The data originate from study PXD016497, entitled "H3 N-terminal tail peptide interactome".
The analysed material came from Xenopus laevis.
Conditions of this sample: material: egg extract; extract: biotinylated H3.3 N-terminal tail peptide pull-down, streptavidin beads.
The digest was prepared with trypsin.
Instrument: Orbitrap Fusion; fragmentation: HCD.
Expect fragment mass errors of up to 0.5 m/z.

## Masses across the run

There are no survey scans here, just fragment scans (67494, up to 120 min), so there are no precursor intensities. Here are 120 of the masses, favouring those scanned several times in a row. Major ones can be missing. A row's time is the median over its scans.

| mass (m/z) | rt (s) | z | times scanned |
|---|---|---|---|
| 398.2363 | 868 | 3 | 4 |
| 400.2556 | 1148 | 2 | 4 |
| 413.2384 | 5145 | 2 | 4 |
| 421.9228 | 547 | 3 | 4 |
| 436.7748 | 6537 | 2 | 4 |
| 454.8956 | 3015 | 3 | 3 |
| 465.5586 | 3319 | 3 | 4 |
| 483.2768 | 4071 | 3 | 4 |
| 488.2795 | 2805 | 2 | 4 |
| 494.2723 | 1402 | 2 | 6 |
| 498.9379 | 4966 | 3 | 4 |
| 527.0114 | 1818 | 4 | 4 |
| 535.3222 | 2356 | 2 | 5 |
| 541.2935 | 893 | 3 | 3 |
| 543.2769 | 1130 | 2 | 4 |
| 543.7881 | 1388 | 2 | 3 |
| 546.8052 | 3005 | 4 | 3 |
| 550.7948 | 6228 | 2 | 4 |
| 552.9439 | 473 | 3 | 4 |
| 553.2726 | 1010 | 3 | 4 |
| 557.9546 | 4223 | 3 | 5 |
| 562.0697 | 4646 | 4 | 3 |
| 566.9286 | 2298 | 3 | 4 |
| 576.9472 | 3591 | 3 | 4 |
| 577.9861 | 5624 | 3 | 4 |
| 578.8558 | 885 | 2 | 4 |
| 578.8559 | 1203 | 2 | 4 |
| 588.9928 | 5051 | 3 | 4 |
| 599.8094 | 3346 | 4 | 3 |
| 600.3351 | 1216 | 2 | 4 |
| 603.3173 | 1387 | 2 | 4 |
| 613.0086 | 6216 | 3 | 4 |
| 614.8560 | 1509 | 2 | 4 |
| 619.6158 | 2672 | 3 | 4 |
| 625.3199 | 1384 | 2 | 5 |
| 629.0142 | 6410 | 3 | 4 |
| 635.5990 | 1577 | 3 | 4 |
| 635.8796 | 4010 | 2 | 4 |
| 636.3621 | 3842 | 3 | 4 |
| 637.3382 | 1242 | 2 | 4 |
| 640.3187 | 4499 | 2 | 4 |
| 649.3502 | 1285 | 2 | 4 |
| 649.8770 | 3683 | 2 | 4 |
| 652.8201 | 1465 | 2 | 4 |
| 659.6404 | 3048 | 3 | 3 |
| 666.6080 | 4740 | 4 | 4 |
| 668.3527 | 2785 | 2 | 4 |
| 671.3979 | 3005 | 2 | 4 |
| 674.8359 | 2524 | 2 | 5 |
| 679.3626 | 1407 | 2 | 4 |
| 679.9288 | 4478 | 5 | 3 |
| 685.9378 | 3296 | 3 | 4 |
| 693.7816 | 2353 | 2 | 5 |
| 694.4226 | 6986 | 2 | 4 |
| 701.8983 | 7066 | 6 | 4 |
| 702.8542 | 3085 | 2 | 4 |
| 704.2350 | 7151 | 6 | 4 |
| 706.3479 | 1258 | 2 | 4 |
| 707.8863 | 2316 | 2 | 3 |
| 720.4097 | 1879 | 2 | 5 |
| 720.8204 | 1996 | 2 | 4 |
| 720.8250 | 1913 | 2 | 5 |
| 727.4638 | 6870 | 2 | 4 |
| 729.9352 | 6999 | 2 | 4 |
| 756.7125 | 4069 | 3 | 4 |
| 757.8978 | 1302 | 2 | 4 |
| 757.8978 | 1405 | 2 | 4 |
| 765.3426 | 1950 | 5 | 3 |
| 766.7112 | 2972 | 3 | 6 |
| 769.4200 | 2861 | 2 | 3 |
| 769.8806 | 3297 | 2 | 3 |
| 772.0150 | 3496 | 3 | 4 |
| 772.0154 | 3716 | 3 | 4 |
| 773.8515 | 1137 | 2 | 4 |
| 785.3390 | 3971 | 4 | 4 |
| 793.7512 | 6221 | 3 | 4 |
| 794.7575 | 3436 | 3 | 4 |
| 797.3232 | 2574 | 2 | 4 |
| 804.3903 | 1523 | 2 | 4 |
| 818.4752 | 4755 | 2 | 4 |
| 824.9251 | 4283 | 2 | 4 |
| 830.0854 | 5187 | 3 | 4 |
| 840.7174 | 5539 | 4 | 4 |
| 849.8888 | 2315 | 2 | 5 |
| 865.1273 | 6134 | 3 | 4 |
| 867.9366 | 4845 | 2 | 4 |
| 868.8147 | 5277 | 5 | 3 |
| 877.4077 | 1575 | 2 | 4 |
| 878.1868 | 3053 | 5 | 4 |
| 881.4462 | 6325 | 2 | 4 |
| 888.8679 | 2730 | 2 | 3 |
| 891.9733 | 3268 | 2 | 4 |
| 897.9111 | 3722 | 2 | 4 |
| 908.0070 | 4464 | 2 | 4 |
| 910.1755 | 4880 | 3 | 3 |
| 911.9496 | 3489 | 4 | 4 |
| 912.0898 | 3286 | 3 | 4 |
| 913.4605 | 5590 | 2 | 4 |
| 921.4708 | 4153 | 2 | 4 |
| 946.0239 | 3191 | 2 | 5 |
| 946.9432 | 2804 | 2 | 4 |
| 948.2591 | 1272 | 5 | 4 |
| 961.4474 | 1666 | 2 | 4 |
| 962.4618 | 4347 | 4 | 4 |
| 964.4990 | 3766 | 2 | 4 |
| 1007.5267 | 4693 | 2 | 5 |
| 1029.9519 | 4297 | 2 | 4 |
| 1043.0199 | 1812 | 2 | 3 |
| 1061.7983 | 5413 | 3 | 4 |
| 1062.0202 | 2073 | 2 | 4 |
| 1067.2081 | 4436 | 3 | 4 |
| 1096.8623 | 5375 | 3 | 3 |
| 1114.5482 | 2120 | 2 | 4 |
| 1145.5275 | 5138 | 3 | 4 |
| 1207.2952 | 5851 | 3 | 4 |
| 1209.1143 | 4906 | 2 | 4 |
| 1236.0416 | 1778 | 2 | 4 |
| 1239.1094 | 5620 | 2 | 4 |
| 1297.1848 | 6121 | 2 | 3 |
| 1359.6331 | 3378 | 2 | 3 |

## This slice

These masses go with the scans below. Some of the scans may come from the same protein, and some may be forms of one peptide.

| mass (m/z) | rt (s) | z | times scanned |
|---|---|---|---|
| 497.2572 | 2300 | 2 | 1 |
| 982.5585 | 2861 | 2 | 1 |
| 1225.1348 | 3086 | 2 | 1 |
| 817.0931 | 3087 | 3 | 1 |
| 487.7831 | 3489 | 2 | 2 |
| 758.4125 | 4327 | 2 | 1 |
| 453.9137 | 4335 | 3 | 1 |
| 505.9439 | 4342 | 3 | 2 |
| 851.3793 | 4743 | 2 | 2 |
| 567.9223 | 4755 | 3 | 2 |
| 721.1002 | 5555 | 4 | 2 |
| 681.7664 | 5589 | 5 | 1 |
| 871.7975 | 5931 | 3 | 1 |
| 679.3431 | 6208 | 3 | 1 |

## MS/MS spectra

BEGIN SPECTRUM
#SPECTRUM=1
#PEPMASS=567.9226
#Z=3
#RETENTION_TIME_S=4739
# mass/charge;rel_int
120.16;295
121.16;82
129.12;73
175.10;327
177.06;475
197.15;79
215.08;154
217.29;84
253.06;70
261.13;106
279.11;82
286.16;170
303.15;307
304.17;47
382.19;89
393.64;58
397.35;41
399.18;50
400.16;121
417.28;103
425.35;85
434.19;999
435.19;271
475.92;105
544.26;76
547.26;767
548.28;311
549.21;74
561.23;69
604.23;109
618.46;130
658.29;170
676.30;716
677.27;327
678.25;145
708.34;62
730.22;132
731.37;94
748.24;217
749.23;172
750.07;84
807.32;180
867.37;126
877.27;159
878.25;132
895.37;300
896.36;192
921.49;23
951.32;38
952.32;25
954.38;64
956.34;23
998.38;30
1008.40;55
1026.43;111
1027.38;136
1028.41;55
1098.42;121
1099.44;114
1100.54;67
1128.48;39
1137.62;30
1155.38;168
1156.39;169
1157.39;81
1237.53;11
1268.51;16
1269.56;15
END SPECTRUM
Best match: GFFDHGSFMEIMQR
Match confidence: secure, 99%
From: acetyl-CoA carboxylase (LOC108715603, A0A1L8HZX3)
Fragment ions: F immonium = 120.16, y(1) = 175.10, a(2) = 177.06, y(2)-17 = 286.16, y(2) = 303.15, y(3) = 434.19, y(3) 13C = 435.19, y(4) = 547.26, y(4) 13C = 548.28, b(5) = 604.23, y(10)^2 = 618.46, y(5)-18 = 658.29, y(5) = 676.30, y(5) 13C = 677.27, b(7)-18 = 730.22, b(7) = 748.24, y(6) = 807.32, b(8) = 895.37, b(8) 13C = 896.36, y(7) = 954.38, b(9)-18 = 1008.40, b(9) = 1026.43, y(9) = 1098.42, b(10) = 1155.38, b(11) = 1268.51, b(11) 13C = 1269.56

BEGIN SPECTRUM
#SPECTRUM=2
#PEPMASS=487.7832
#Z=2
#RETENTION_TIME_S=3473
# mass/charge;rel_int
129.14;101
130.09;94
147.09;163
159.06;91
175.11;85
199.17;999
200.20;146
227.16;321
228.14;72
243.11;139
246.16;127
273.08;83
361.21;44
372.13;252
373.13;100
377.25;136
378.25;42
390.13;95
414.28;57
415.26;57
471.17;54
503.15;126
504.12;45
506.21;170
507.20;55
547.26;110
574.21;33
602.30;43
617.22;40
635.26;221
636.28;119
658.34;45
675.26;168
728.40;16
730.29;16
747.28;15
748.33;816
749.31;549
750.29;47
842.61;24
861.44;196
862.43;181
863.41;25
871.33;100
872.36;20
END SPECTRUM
Best match: LLLEEMVK
Match confidence: secure, 99%
From: acetyl-CoA carboxylase (LOC108715603, A0A1L8HZX3)
Fragment ions: y(1)-18 = 129.14, y(1) = 147.09, a(2) = 199.17, b(2) = 227.16, y(2) = 246.16, y(3) = 377.25, y(3) 13C = 378.25, y(4) = 506.21, y(4) 13C = 507.20, y(5)-18 = 617.22, y(5) = 635.26, y(5) 13C = 636.28, y(6)-18 = 730.29, y(6) = 748.33, y(7) = 861.44

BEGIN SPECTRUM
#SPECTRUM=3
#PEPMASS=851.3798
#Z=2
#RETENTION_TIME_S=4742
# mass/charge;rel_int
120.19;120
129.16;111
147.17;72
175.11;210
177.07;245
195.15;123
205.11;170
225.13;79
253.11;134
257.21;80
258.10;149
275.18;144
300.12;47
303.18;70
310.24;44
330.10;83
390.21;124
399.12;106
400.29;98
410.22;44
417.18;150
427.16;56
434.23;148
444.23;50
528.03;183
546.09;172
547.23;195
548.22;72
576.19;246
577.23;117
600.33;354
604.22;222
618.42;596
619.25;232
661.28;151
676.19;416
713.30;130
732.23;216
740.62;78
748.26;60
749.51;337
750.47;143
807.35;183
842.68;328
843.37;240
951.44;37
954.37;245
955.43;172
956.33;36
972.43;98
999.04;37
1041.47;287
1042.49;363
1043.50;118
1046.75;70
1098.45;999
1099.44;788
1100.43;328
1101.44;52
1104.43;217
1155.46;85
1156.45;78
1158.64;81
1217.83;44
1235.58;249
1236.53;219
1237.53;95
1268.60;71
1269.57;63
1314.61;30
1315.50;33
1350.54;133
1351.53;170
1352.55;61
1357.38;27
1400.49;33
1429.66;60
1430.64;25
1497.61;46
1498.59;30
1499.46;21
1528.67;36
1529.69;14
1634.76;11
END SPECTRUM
Same neutral mass as scan 1, in a different charge state and at about the same time. The peaks in common include that scan's y(2), y(3), y(4), y(5), y(6), y(7), y(9) and y(10)^2.
Best match: GFFDHGSFMEIMQR
Match confidence: secure, 99%
From: acetyl-CoA carboxylase (LOC108715603, A0A1L8HZX3)
Fragment ions: F immonium = 120.19, y(1) = 175.11, a(2) = 177.07, b(2) = 205.11, y(2) = 303.18, y(3)-17 = 417.18, y(3) = 434.23, y(4) = 547.23, y(4) 13C = 548.22, a(5) = 576.19, b(5) = 604.22, y(10)^2 = 618.42, b(6) = 661.28, y(5) = 676.19, b(7) = 748.26, y(12)^2 = 749.51, y(6) = 807.35, p-18^2 = 842.68, y(7) = 954.37, y(7) 13C = 955.43, y(8) = 1041.47, y(9) = 1098.45, y(9) 13C = 1099.44, b(10) = 1155.46, b(10) 13C = 1156.45, y(10) = 1235.58, y(10) 13C = 1236.53, b(11) = 1268.60, b(11) 13C = 1269.57, y(11) = 1350.54, y(12) = 1497.61, y(12) 13C = 1498.59

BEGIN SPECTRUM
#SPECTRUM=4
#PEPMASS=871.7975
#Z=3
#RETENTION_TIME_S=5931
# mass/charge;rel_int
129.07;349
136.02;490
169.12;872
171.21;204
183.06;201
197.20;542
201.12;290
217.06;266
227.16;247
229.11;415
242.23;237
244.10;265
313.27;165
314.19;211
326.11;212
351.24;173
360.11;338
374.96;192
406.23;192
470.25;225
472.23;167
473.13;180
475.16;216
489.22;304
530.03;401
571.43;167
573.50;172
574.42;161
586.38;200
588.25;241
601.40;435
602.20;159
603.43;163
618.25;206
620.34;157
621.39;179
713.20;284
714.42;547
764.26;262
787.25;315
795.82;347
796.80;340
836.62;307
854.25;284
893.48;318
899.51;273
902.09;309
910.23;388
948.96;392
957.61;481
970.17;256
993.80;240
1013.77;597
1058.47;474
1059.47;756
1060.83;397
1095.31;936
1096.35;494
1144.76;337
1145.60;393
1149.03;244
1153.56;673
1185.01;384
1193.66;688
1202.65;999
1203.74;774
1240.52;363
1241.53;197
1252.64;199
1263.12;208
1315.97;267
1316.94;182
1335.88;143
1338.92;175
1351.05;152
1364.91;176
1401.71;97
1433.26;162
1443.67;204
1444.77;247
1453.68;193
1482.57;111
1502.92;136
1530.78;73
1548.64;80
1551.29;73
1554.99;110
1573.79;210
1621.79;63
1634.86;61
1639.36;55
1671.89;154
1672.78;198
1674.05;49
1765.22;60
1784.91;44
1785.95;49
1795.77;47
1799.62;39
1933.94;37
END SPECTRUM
Best match: IDPVYIQIVEQLGSPELTEGERK
Match confidence: secure, 99%
From: acetyl-CoA carboxylase (LOC108715603, A0A1L8HZX3)
Fragment ions: y(1)-18 = 129.07, Y immonium = 136.02, a(2) = 201.12, b(2) = 229.11, b(3) = 326.11, y(6)^2 = 360.11, y(4) = 489.22, y(9)^2 = 530.03, y(10)^2 = 573.50, b(5) = 588.25, y(5) = 618.25, y(14)^2 = 787.25, y(21)^3 = 795.82, y(15)^2 = 836.62, y(18)^2 = 1013.77, y(9) = 1058.47, y(19)^2 = 1095.31, y(20)^2 = 1144.76, y(10) = 1145.60, y(11) = 1202.65, y(11) 13C = 1203.74, y(13) = 1443.67, b(15)-18 = 1634.86, y(15) = 1671.89, y(15) 13C = 1672.78, y(16) = 1784.91, y(16) 13C = 1785.95

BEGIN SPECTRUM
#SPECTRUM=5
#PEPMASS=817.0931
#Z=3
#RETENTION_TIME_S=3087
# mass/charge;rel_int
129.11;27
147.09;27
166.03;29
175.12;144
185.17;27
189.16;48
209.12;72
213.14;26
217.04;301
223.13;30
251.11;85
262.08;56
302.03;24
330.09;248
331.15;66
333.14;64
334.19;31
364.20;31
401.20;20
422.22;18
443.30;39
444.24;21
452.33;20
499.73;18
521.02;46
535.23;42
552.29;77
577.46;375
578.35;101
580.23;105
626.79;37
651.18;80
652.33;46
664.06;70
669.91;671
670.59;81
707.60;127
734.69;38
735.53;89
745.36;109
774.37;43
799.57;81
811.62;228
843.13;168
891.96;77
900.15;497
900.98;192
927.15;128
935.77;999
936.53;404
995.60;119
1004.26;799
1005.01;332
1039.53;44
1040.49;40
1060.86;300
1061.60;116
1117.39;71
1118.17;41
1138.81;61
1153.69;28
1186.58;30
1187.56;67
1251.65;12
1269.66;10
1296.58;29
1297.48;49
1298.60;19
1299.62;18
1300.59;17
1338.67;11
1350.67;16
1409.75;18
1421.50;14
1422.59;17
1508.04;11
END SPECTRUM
Best match: SEILHANSELSDIHIQSMLRR
Match confidence: secure, 99%
From: acetyl-CoA carboxylase (LOC108715603, A0A1L8HZX3)
Fragment ions: y(1) = 175.12, a(2) = 189.16, b(2) = 217.04, a(3) = 302.03, b(3) = 330.09, b(4) = 443.30, y(8)^2 = 521.02, a(5) = 552.29, y(9)^2 = 577.46, b(5) = 580.23, b(6) = 651.18, y(17)^3 = 669.91, y(18)^3 = 707.60, y(19)^3 = 745.36, y(13)^2 = 799.57, y(14)^2 = 843.13, y(15)^2 = 900.15, y(16)^2 = 935.77, y(17)^2 = 1004.26, y(18)^2 = 1060.86, y(19)^2 = 1117.39, y(9) = 1153.69, b(12) = 1296.58, b(13) = 1409.75

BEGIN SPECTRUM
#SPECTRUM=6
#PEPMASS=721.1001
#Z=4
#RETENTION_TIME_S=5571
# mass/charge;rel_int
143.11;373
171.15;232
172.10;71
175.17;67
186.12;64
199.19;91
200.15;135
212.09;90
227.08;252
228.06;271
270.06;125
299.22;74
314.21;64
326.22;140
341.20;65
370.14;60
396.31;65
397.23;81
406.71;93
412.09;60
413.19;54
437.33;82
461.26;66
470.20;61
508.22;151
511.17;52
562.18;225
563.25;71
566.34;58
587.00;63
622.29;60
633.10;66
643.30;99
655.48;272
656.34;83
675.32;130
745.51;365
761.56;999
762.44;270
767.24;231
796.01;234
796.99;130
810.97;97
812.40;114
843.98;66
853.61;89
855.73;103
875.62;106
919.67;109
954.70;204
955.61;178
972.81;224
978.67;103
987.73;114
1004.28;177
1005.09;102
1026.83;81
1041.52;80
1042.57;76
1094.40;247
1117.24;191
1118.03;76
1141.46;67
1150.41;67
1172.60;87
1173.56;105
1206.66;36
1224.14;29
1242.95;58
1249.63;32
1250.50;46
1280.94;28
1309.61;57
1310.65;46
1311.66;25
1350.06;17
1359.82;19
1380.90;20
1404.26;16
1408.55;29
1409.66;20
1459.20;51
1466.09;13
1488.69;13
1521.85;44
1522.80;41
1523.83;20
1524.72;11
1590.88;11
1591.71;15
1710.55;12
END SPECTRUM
Best match: GLVQANPEVAMDC[Dioxidation]IVHMTQHITSAQR
Match confidence: uncertain, 60%
Lower-ranked matches: GLVQANPEVAM[Dioxidation]DCIVHMTQHITSAQR [outside chance, 30%]
Same sequence; the site is what is uncertain.
From: acetyl-CoA carboxylase (LOC108715603, A0A1L8HZX3)
Fragment ions for the leading candidate: a(2) = 143.11, b(2) = 171.15, y(1) = 175.17, b(3) = 270.06, y(7)^2 = 406.71, y(4) = 461.26, y(13)^3 = 508.22, y(5) = 562.18, y(5) 13C = 563.25, b(6)-17 = 566.34, y(10)^2 = 587.00, y(11)^2 = 655.48, y(6) = 675.32, y(13)^2 = 761.56, y(20)^3 = 767.24, y(7) = 812.40, b(16)^2 = 855.73, y(17)^2 = 987.73, b(19)-18^2 or b(19)-17^2 = 1026.83, y(9) = 1041.52, y(10) = 1172.60, y(11) = 1309.61, y(11) 13C = 1310.65, y(12) = 1408.55, y(12) 13C = 1409.66, y(13) = 1521.85, y(13) 13C = 1522.80

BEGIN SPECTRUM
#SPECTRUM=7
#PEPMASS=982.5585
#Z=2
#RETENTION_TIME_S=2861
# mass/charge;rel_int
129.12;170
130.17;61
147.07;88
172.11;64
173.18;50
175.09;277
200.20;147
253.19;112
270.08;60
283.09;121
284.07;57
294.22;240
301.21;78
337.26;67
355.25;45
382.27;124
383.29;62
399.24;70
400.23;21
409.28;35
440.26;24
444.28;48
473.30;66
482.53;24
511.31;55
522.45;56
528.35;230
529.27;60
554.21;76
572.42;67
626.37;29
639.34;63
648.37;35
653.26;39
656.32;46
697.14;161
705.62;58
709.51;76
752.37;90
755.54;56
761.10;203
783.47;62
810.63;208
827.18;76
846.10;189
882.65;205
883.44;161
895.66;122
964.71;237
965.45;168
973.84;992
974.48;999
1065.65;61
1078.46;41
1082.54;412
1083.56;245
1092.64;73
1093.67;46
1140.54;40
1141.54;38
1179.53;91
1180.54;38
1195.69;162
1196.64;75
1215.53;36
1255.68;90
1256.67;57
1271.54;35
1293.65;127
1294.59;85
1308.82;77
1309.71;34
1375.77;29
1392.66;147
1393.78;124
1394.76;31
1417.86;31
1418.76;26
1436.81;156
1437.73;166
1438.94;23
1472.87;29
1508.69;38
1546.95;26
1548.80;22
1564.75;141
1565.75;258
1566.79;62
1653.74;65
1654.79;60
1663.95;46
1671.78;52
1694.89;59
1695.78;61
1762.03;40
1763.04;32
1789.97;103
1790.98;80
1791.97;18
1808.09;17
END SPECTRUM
Best match: LREEQLLPIYHQVAVR
Match confidence: secure, 99%
From: acetyl-CoA carboxylase (LOC108715603, A0A1L8HZX3)
Fragment ions: y(1) = 175.09, b(2)-17 = 253.19, b(2) = 270.08, b(3)-17 = 382.27, b(3) = 399.24, b(3) 13C = 400.23, y(4) = 444.28, b(4)-17 = 511.31, b(4) = 528.35, b(4) 13C = 529.27, y(5) = 572.42, b(5)-17 = 639.34, b(5) = 656.32, b(11)^2 = 697.14, y(6) = 709.51, b(6)-17 = 752.37, b(12)^2 = 761.10, y(13)^2 = 783.47, b(13)^2 = 810.63, b(14)^2 = 846.10, b(7) = 882.65, b(15)^2 = 895.66, p-18^2 = 973.84, p-17^2 = 974.48, y(9)-17 = 1065.65, y(9) = 1082.54, y(9) 13C = 1083.56, b(9) = 1092.64, b(9) 13C = 1093.67, y(10) = 1195.69, y(10) 13C = 1196.64, b(10) = 1255.68, b(10) 13C = 1256.67, y(11) = 1308.82, y(11) 13C = 1309.71, b(11)-17 = 1375.77, b(11) = 1392.66, b(11) 13C = 1393.78, y(12) = 1436.81, y(12) 13C = 1437.73, y(13)-17 = 1548.80, y(13) = 1565.75, y(13) 13C = 1566.79, y(14) = 1694.89, y(14) 13C = 1695.78, a(15) = 1762.03, b(15) = 1789.97, b(15) 13C = 1790.98

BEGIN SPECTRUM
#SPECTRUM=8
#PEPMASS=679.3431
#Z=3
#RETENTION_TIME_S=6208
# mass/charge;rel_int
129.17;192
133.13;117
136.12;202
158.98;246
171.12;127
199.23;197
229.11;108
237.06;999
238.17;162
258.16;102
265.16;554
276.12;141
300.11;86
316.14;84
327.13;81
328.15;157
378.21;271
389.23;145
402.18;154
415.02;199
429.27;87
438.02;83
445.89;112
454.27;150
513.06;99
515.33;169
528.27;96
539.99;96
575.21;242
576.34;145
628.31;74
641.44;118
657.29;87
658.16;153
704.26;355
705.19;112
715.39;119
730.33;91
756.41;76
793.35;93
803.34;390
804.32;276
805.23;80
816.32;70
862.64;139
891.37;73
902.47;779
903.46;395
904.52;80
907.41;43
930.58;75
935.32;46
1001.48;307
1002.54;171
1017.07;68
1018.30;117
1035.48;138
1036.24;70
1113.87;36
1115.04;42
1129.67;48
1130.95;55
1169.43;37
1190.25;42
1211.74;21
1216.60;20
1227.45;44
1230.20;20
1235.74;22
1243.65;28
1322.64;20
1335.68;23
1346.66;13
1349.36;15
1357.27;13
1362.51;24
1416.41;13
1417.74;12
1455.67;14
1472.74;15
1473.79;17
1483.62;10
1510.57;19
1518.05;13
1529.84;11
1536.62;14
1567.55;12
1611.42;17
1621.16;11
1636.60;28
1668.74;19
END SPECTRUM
Best match: TYLWDNNQVVVEWLEK
Match confidence: secure, 99%
From: acetyl-CoA carboxylase (LOC108715603, A0A1L8HZX3)
Fragment ions: y(1)-18 = 129.17, b(2)^2 = 133.13, Y immonium = 136.12, W immonium = 158.98, a(2) = 237.06, y(2)-18 = 258.16, b(2) = 265.16, y(2) = 276.12, b(3) = 378.21, y(3) = 389.23, y(6)^2 = 402.18, b(7)^2 = 454.27, y(4) = 575.21, y(5) = 704.26, y(5) 13C = 705.19, b(6) = 793.35, y(6) = 803.34, y(7) = 902.47, y(7) 13C = 903.46, b(7) = 907.41, y(8) = 1001.48, y(8) 13C = 1002.54, b(8) = 1035.48, y(9) = 1129.67, y(10) = 1243.65, y(12) = 1472.74, y(12) 13C = 1473.79

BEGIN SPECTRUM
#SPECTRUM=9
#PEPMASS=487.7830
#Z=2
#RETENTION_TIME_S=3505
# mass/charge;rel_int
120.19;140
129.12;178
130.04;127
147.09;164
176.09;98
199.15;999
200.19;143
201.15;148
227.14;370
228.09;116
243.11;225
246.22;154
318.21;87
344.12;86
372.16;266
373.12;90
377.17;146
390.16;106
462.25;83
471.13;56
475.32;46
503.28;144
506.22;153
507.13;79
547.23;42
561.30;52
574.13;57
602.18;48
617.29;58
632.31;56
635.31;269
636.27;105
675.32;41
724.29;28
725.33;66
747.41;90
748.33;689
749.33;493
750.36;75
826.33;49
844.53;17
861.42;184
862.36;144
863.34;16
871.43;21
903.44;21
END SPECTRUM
The same precursor as scan 2. Shared peaks include that scan's b(2), y(1), y(2), y(3), y(4), y(5), y(6) and y(7).
Best match: LLLEEMVK
Match confidence: secure, 99%
From: acetyl-CoA carboxylase (LOC108715603, A0A1L8HZX3)
Fragment ions: y(1)-18 = 129.12, y(1) = 147.09, a(2) = 199.15, b(2) = 227.14, y(2) = 246.22, y(5)^2 = 318.21, y(3) = 377.17, y(4) = 506.22, y(5)-18 = 617.29, y(5) = 635.31, y(5) 13C = 636.27, y(6) = 748.33, y(7)-17 = 844.53, y(7) = 861.42

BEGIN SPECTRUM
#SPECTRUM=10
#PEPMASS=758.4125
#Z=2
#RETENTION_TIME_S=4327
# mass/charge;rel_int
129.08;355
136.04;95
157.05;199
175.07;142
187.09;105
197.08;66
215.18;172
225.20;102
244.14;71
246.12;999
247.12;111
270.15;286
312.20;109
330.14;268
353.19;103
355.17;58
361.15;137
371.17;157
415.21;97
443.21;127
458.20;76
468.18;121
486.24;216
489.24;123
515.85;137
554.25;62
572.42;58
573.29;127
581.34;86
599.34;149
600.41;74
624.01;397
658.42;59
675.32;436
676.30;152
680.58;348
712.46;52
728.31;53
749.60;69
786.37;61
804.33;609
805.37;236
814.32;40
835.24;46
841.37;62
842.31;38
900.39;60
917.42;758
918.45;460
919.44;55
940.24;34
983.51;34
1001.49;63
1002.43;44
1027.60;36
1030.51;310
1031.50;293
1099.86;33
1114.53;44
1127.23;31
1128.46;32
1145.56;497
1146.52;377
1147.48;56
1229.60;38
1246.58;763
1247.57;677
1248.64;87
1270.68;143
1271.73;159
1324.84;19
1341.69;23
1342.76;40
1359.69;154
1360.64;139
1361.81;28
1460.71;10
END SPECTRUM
Best match: GVITDILEWKDAR
Match confidence: secure, 99%
From: acetyl-CoA carboxylase (LOC108715603, A0A1L8HZX3)
Fragment ions: a(2) = 129.08, b(2) = 157.05, y(1) = 175.07, y(2) = 246.12, b(3) = 270.15, b(4)-18 = 353.19, y(3) = 361.15, b(4) = 371.17, a(5) = 458.20, b(5)-18 = 468.18, b(5) = 486.24, y(4) = 489.24, y(8)^2 = 515.85, y(9)^2 = 573.29, b(6)-18 = 581.34, b(6) = 599.34, b(6) 13C = 600.41, y(10)^2 = 624.01, y(5)-17 = 658.42, y(5) = 675.32, y(5) 13C = 676.30, y(11)^2 = 680.58, b(7) = 712.46, p-18^2 = 749.60, y(6)-18 = 786.37, y(6) = 804.33, y(6) 13C = 805.37, b(8) = 841.37, b(8) 13C = 842.31, y(7)-17 = 900.39, y(7) = 917.42, y(7) 13C = 918.45, b(9) = 1027.60, y(8) = 1030.51, y(9)-17 = 1128.46, y(9) = 1145.56, y(9) 13C = 1146.52, y(10)-17 = 1229.60, y(10) = 1246.58, y(10) 13C = 1247.57, b(11) = 1270.68, y(11)-17 = 1342.76, y(11) = 1359.69, y(11) 13C = 1360.64

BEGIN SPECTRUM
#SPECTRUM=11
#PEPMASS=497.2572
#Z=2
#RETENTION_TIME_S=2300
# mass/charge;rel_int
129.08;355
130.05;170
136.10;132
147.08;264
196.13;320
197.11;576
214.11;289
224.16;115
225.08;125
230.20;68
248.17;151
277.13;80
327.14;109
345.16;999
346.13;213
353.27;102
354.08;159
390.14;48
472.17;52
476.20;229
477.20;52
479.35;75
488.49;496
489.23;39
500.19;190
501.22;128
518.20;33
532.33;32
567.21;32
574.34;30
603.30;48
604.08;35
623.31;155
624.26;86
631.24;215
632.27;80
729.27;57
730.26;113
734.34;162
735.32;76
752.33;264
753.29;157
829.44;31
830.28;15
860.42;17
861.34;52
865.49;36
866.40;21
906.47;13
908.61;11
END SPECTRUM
Best match: QIEFMPTK
Match confidence: secure, 99%
From: acetyl-CoA carboxylase (LOC108715603, A0A1L8HZX3)
Fragment ions: y(1)-18 = 129.08, y(1) = 147.08, a(2) = 214.11, b(2)-18 = 224.16, b(2)-17 = 225.08, y(2) = 248.17, y(3)-18 = 327.14, y(3) = 345.16, b(3)-18 = 353.27, b(3)-17 = 354.08, y(4) = 476.20, y(4) 13C = 477.20, p-18^2 = 488.49, b(4)-18 = 500.19, b(4) = 518.20, y(5) = 623.31, b(5)-18 = 631.24, b(6)-17 = 729.27, y(6)-18 = 734.34, y(6) = 752.33, y(6) 13C = 753.29, b(7)-18 = 829.44, y(7) = 865.49, y(7) 13C = 866.40

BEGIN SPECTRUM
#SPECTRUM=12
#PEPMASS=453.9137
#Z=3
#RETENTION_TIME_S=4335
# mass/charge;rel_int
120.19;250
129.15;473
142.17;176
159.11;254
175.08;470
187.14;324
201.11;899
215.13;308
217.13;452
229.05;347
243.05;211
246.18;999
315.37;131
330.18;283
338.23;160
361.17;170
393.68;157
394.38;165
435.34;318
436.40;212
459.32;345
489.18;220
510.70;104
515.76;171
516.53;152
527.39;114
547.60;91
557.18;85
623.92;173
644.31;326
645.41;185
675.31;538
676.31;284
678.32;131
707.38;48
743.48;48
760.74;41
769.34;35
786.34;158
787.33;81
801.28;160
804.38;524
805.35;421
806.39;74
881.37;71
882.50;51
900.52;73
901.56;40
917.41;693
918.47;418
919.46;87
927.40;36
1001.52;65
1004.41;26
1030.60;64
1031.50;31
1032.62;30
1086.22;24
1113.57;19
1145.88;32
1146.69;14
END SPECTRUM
Against scan 10, this peptide measures about 156.09 Da lighter. Recurring here: scan 10's y(3), y(4), y(5), y(6), y(7), y(8), y(8)^2 and y(10)^2. Shifted by that mass: scan 10's b(4) to 215.13 (b(2) here), b(5) to 330.18 (b(3) here).
Best match: ITDILEWKDAR
Match confidence: secure, 99%
From: acetyl-CoA carboxylase (LOC108715603, A0A1L8HZX3)
Fragment ions: W immonium = 159.11, y(1) = 175.08, a(2) = 187.14, b(2) = 215.13, y(2) = 246.18, b(3) = 330.18, y(5)^2 = 338.23, y(3) = 361.17, y(6)-18^2 = 393.68, y(7)^2 = 459.32, y(4) = 489.18, y(8)^2 = 515.76, y(10)^2 = 623.92, y(5) = 675.31, y(5) 13C = 676.31, y(6)-18 = 786.34, y(6)-18 13C = 787.33, y(6) = 804.38, y(7)-17 = 900.52, y(7)-17 13C = 901.56, y(7) = 917.41, y(7) 13C = 918.47, y(8) = 1030.60, y(8) 13C = 1031.50

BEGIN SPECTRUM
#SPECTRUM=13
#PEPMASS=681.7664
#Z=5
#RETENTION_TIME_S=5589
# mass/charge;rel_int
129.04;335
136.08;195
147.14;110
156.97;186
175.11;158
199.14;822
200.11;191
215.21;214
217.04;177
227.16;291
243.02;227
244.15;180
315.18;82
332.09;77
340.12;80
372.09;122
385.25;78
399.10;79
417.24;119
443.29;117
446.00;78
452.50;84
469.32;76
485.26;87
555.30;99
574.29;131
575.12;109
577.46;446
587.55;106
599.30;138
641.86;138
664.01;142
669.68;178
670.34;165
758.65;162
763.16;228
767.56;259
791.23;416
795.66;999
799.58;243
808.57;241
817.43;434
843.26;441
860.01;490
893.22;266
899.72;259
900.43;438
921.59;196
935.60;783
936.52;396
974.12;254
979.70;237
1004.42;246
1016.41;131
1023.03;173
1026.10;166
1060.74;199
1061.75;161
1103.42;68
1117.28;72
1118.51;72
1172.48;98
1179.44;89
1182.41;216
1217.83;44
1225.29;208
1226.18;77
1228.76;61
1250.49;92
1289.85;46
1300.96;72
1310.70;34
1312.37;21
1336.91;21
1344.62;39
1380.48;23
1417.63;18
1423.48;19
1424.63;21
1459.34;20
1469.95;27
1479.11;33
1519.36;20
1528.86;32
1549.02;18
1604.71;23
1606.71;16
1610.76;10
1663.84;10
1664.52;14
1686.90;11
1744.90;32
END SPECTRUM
Relative to scan 5, this peptide measures about 955.54 Da heavier. The peaks in common include scan 5's y(1), y(9)^2, y(13)^2, y(14)^2, y(15)^2, y(16)^2, y(17)^2 and y(19)^2. Moved by the same mass: scan 5's b(2) to 1172.48 (b(10) here).
Best match: LLLEEMVKSEILHANSELSDIHIQSMLRR
Match confidence: secure, 99%
From: acetyl-CoA carboxylase (LOC108715603, A0A1L8HZX3)
Fragment ions: y(1) = 175.11, a(2) = 199.14, b(2) = 227.16, b(3) = 340.12, y(7)^2 = 452.50, b(4) = 469.32, y(9)^2 = 577.46, y(13)^2 = 799.58, y(21)^3 = 817.43, y(14)^2 = 843.26, y(22)^3 = 860.01, y(15)^2 = 900.43, y(16)^2 = 935.60, y(25)^3 = 979.70, y(17)^2 = 1004.42, y(19)^2 = 1117.28, b(10) = 1172.48, y(21)^2 = 1225.29, b(27)-18^2 = 1528.86

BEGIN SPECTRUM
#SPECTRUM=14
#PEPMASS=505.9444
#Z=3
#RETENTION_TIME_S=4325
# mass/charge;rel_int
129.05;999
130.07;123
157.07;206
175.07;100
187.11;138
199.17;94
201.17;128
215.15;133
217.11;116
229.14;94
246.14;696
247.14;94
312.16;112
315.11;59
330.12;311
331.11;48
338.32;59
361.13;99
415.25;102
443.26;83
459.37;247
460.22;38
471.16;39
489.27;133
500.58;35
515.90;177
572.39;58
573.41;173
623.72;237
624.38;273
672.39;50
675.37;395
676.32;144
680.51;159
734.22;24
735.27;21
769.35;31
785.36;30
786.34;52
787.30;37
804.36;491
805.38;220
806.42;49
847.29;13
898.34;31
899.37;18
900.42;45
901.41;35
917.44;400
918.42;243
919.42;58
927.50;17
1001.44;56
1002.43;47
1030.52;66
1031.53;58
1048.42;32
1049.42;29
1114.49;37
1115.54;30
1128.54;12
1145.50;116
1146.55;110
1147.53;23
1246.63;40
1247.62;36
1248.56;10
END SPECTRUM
Same neutral mass as scan 10, at another charge and at about the same time. Shared peaks include that scan's y(7), y(8), y(8)^2, y(9), y(9)^2, y(10), y(10)^2 and y(11)^2.
Best match: GVITDILEWKDAR
Match confidence: secure, 99%
From: acetyl-CoA carboxylase (LOC108715603, A0A1L8HZX3)
Fragment ions: a(2) = 129.05, b(2) = 157.07, y(1) = 175.07, y(2)-17 = 229.14, y(2) = 246.14, y(3) = 361.13, y(7)^2 = 459.37, y(4)-18 = 471.16, y(4) = 489.27, y(8)^2 = 515.90, y(9)^2 = 573.41, y(10)^2 = 623.72, y(5) = 675.37, y(5) 13C = 676.32, y(11)^2 = 680.51, y(6)-18 = 786.34, y(6) = 804.36, y(6) 13C = 805.38, y(7)-17 = 900.42, y(7) = 917.44, y(7) 13C = 918.42, y(8) = 1030.52, y(9) = 1145.50, y(10) = 1246.63, y(10) 13C = 1247.62

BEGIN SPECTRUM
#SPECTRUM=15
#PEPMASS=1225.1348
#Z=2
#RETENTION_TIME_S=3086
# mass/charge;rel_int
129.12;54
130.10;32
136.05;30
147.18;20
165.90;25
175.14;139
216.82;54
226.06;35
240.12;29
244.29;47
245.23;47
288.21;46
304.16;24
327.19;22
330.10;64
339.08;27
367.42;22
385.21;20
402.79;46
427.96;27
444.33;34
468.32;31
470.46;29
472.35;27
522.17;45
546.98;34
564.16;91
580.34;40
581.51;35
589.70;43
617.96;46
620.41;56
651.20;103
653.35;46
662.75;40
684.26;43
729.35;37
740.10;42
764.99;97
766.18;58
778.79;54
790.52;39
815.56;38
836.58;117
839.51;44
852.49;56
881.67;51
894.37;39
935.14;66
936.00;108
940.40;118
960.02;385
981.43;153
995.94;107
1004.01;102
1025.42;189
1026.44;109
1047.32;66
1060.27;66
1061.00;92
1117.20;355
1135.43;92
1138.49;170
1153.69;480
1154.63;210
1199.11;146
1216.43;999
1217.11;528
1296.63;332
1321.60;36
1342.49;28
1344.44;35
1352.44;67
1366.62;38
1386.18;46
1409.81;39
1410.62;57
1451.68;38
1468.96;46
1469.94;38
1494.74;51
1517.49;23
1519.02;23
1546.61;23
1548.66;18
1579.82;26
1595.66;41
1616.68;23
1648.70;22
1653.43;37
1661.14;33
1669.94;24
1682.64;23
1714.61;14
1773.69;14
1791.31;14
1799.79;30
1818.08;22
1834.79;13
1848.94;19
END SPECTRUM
The same neutral mass as scan 5, at another charge and at about the same time. Shared peaks include scan 5's b(6), b(12), b(13), y(1), y(9), y(17)^2, y(18)^2 and y(19)^2.
Best match: SEILHANSELSDIHIQSMLRR
Match confidence: secure, 99%
From: acetyl-CoA carboxylase (LOC108715603, A0A1L8HZX3)
Fragment ions: y(1) = 175.14, b(3) = 330.10, y(3) = 444.33, b(5) = 580.34, b(6) = 651.20, b(14)-18^2 = 764.99, y(6) = 790.52, b(8) = 852.49, b(9) = 981.43, y(17)^2 = 1004.01, y(18)^2 = 1061.00, y(19)^2 = 1117.20, b(20)^2 = 1138.49, y(9) = 1153.69, y(9) 13C = 1154.63, p-18^2 = 1216.43, p-17^2 = 1217.11, b(12) = 1296.63, b(13) = 1409.81, y(12)-17 = 1451.68, b(14) = 1546.61, y(13)-18 = 1579.82

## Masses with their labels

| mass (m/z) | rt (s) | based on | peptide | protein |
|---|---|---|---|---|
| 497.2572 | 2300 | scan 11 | QIEFMPTK | acetyl-CoA carboxylase (A0A1L8HZX3) |
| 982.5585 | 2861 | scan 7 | LREEQLLPIYHQVAVR | acetyl-CoA carboxylase (A0A1L8HZX3) |
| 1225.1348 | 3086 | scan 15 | SEILHANSELSDIHIQSMLRR | acetyl-CoA carboxylase (A0A1L8HZX3) |
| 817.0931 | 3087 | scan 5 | SEILHANSELSDIHIQSMLRR | acetyl-CoA carboxylase (A0A1L8HZX3) |
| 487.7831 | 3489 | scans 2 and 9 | LLLEEMVK | acetyl-CoA carboxylase (A0A1L8HZX3) |
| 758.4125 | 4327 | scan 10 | GVITDILEWKDAR | acetyl-CoA carboxylase (A0A1L8HZX3) |
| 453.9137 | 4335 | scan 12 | ITDILEWKDAR | acetyl-CoA carboxylase (A0A1L8HZX3) |
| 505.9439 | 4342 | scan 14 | GVITDILEWKDAR | acetyl-CoA carboxylase (A0A1L8HZX3) |
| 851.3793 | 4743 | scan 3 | GFFDHGSFMEIMQR | acetyl-CoA carboxylase (A0A1L8HZX3) |
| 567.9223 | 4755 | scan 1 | GFFDHGSFMEIMQR | acetyl-CoA carboxylase (A0A1L8HZX3) |
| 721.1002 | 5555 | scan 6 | GLVQANPEVAMDC[Dioxidation]IVHMTQHITSAQR (site uncertain) | acetyl-CoA carboxylase (A0A1L8HZX3) |
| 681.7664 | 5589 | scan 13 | LLLEEMVKSEILHANSELSDIHIQSMLRR | acetyl-CoA carboxylase (A0A1L8HZX3) |
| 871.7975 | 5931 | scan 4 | IDPVYIQIVEQLGSPELTEGERK | acetyl-CoA carboxylase (A0A1L8HZX3) |
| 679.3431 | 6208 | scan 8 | TYLWDNNQVVVEWLEK | acetyl-CoA carboxylase (A0A1L8HZX3) |

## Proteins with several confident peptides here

- Scans 1, 2, 3, 4, 5, 6, 7, 8, 9, 10, 11, 12, 13, 14 and 15: 11 peptides of acetyl-CoA carboxylase (LOC108715603, A0A1L8HZX3). These scans cover residues 2001-2008, 2032-2045, 2219-2241, 2249-2264, 2279-2291, 2301-2329, 2340-2355 and 2385-2410 of its 2426 residues.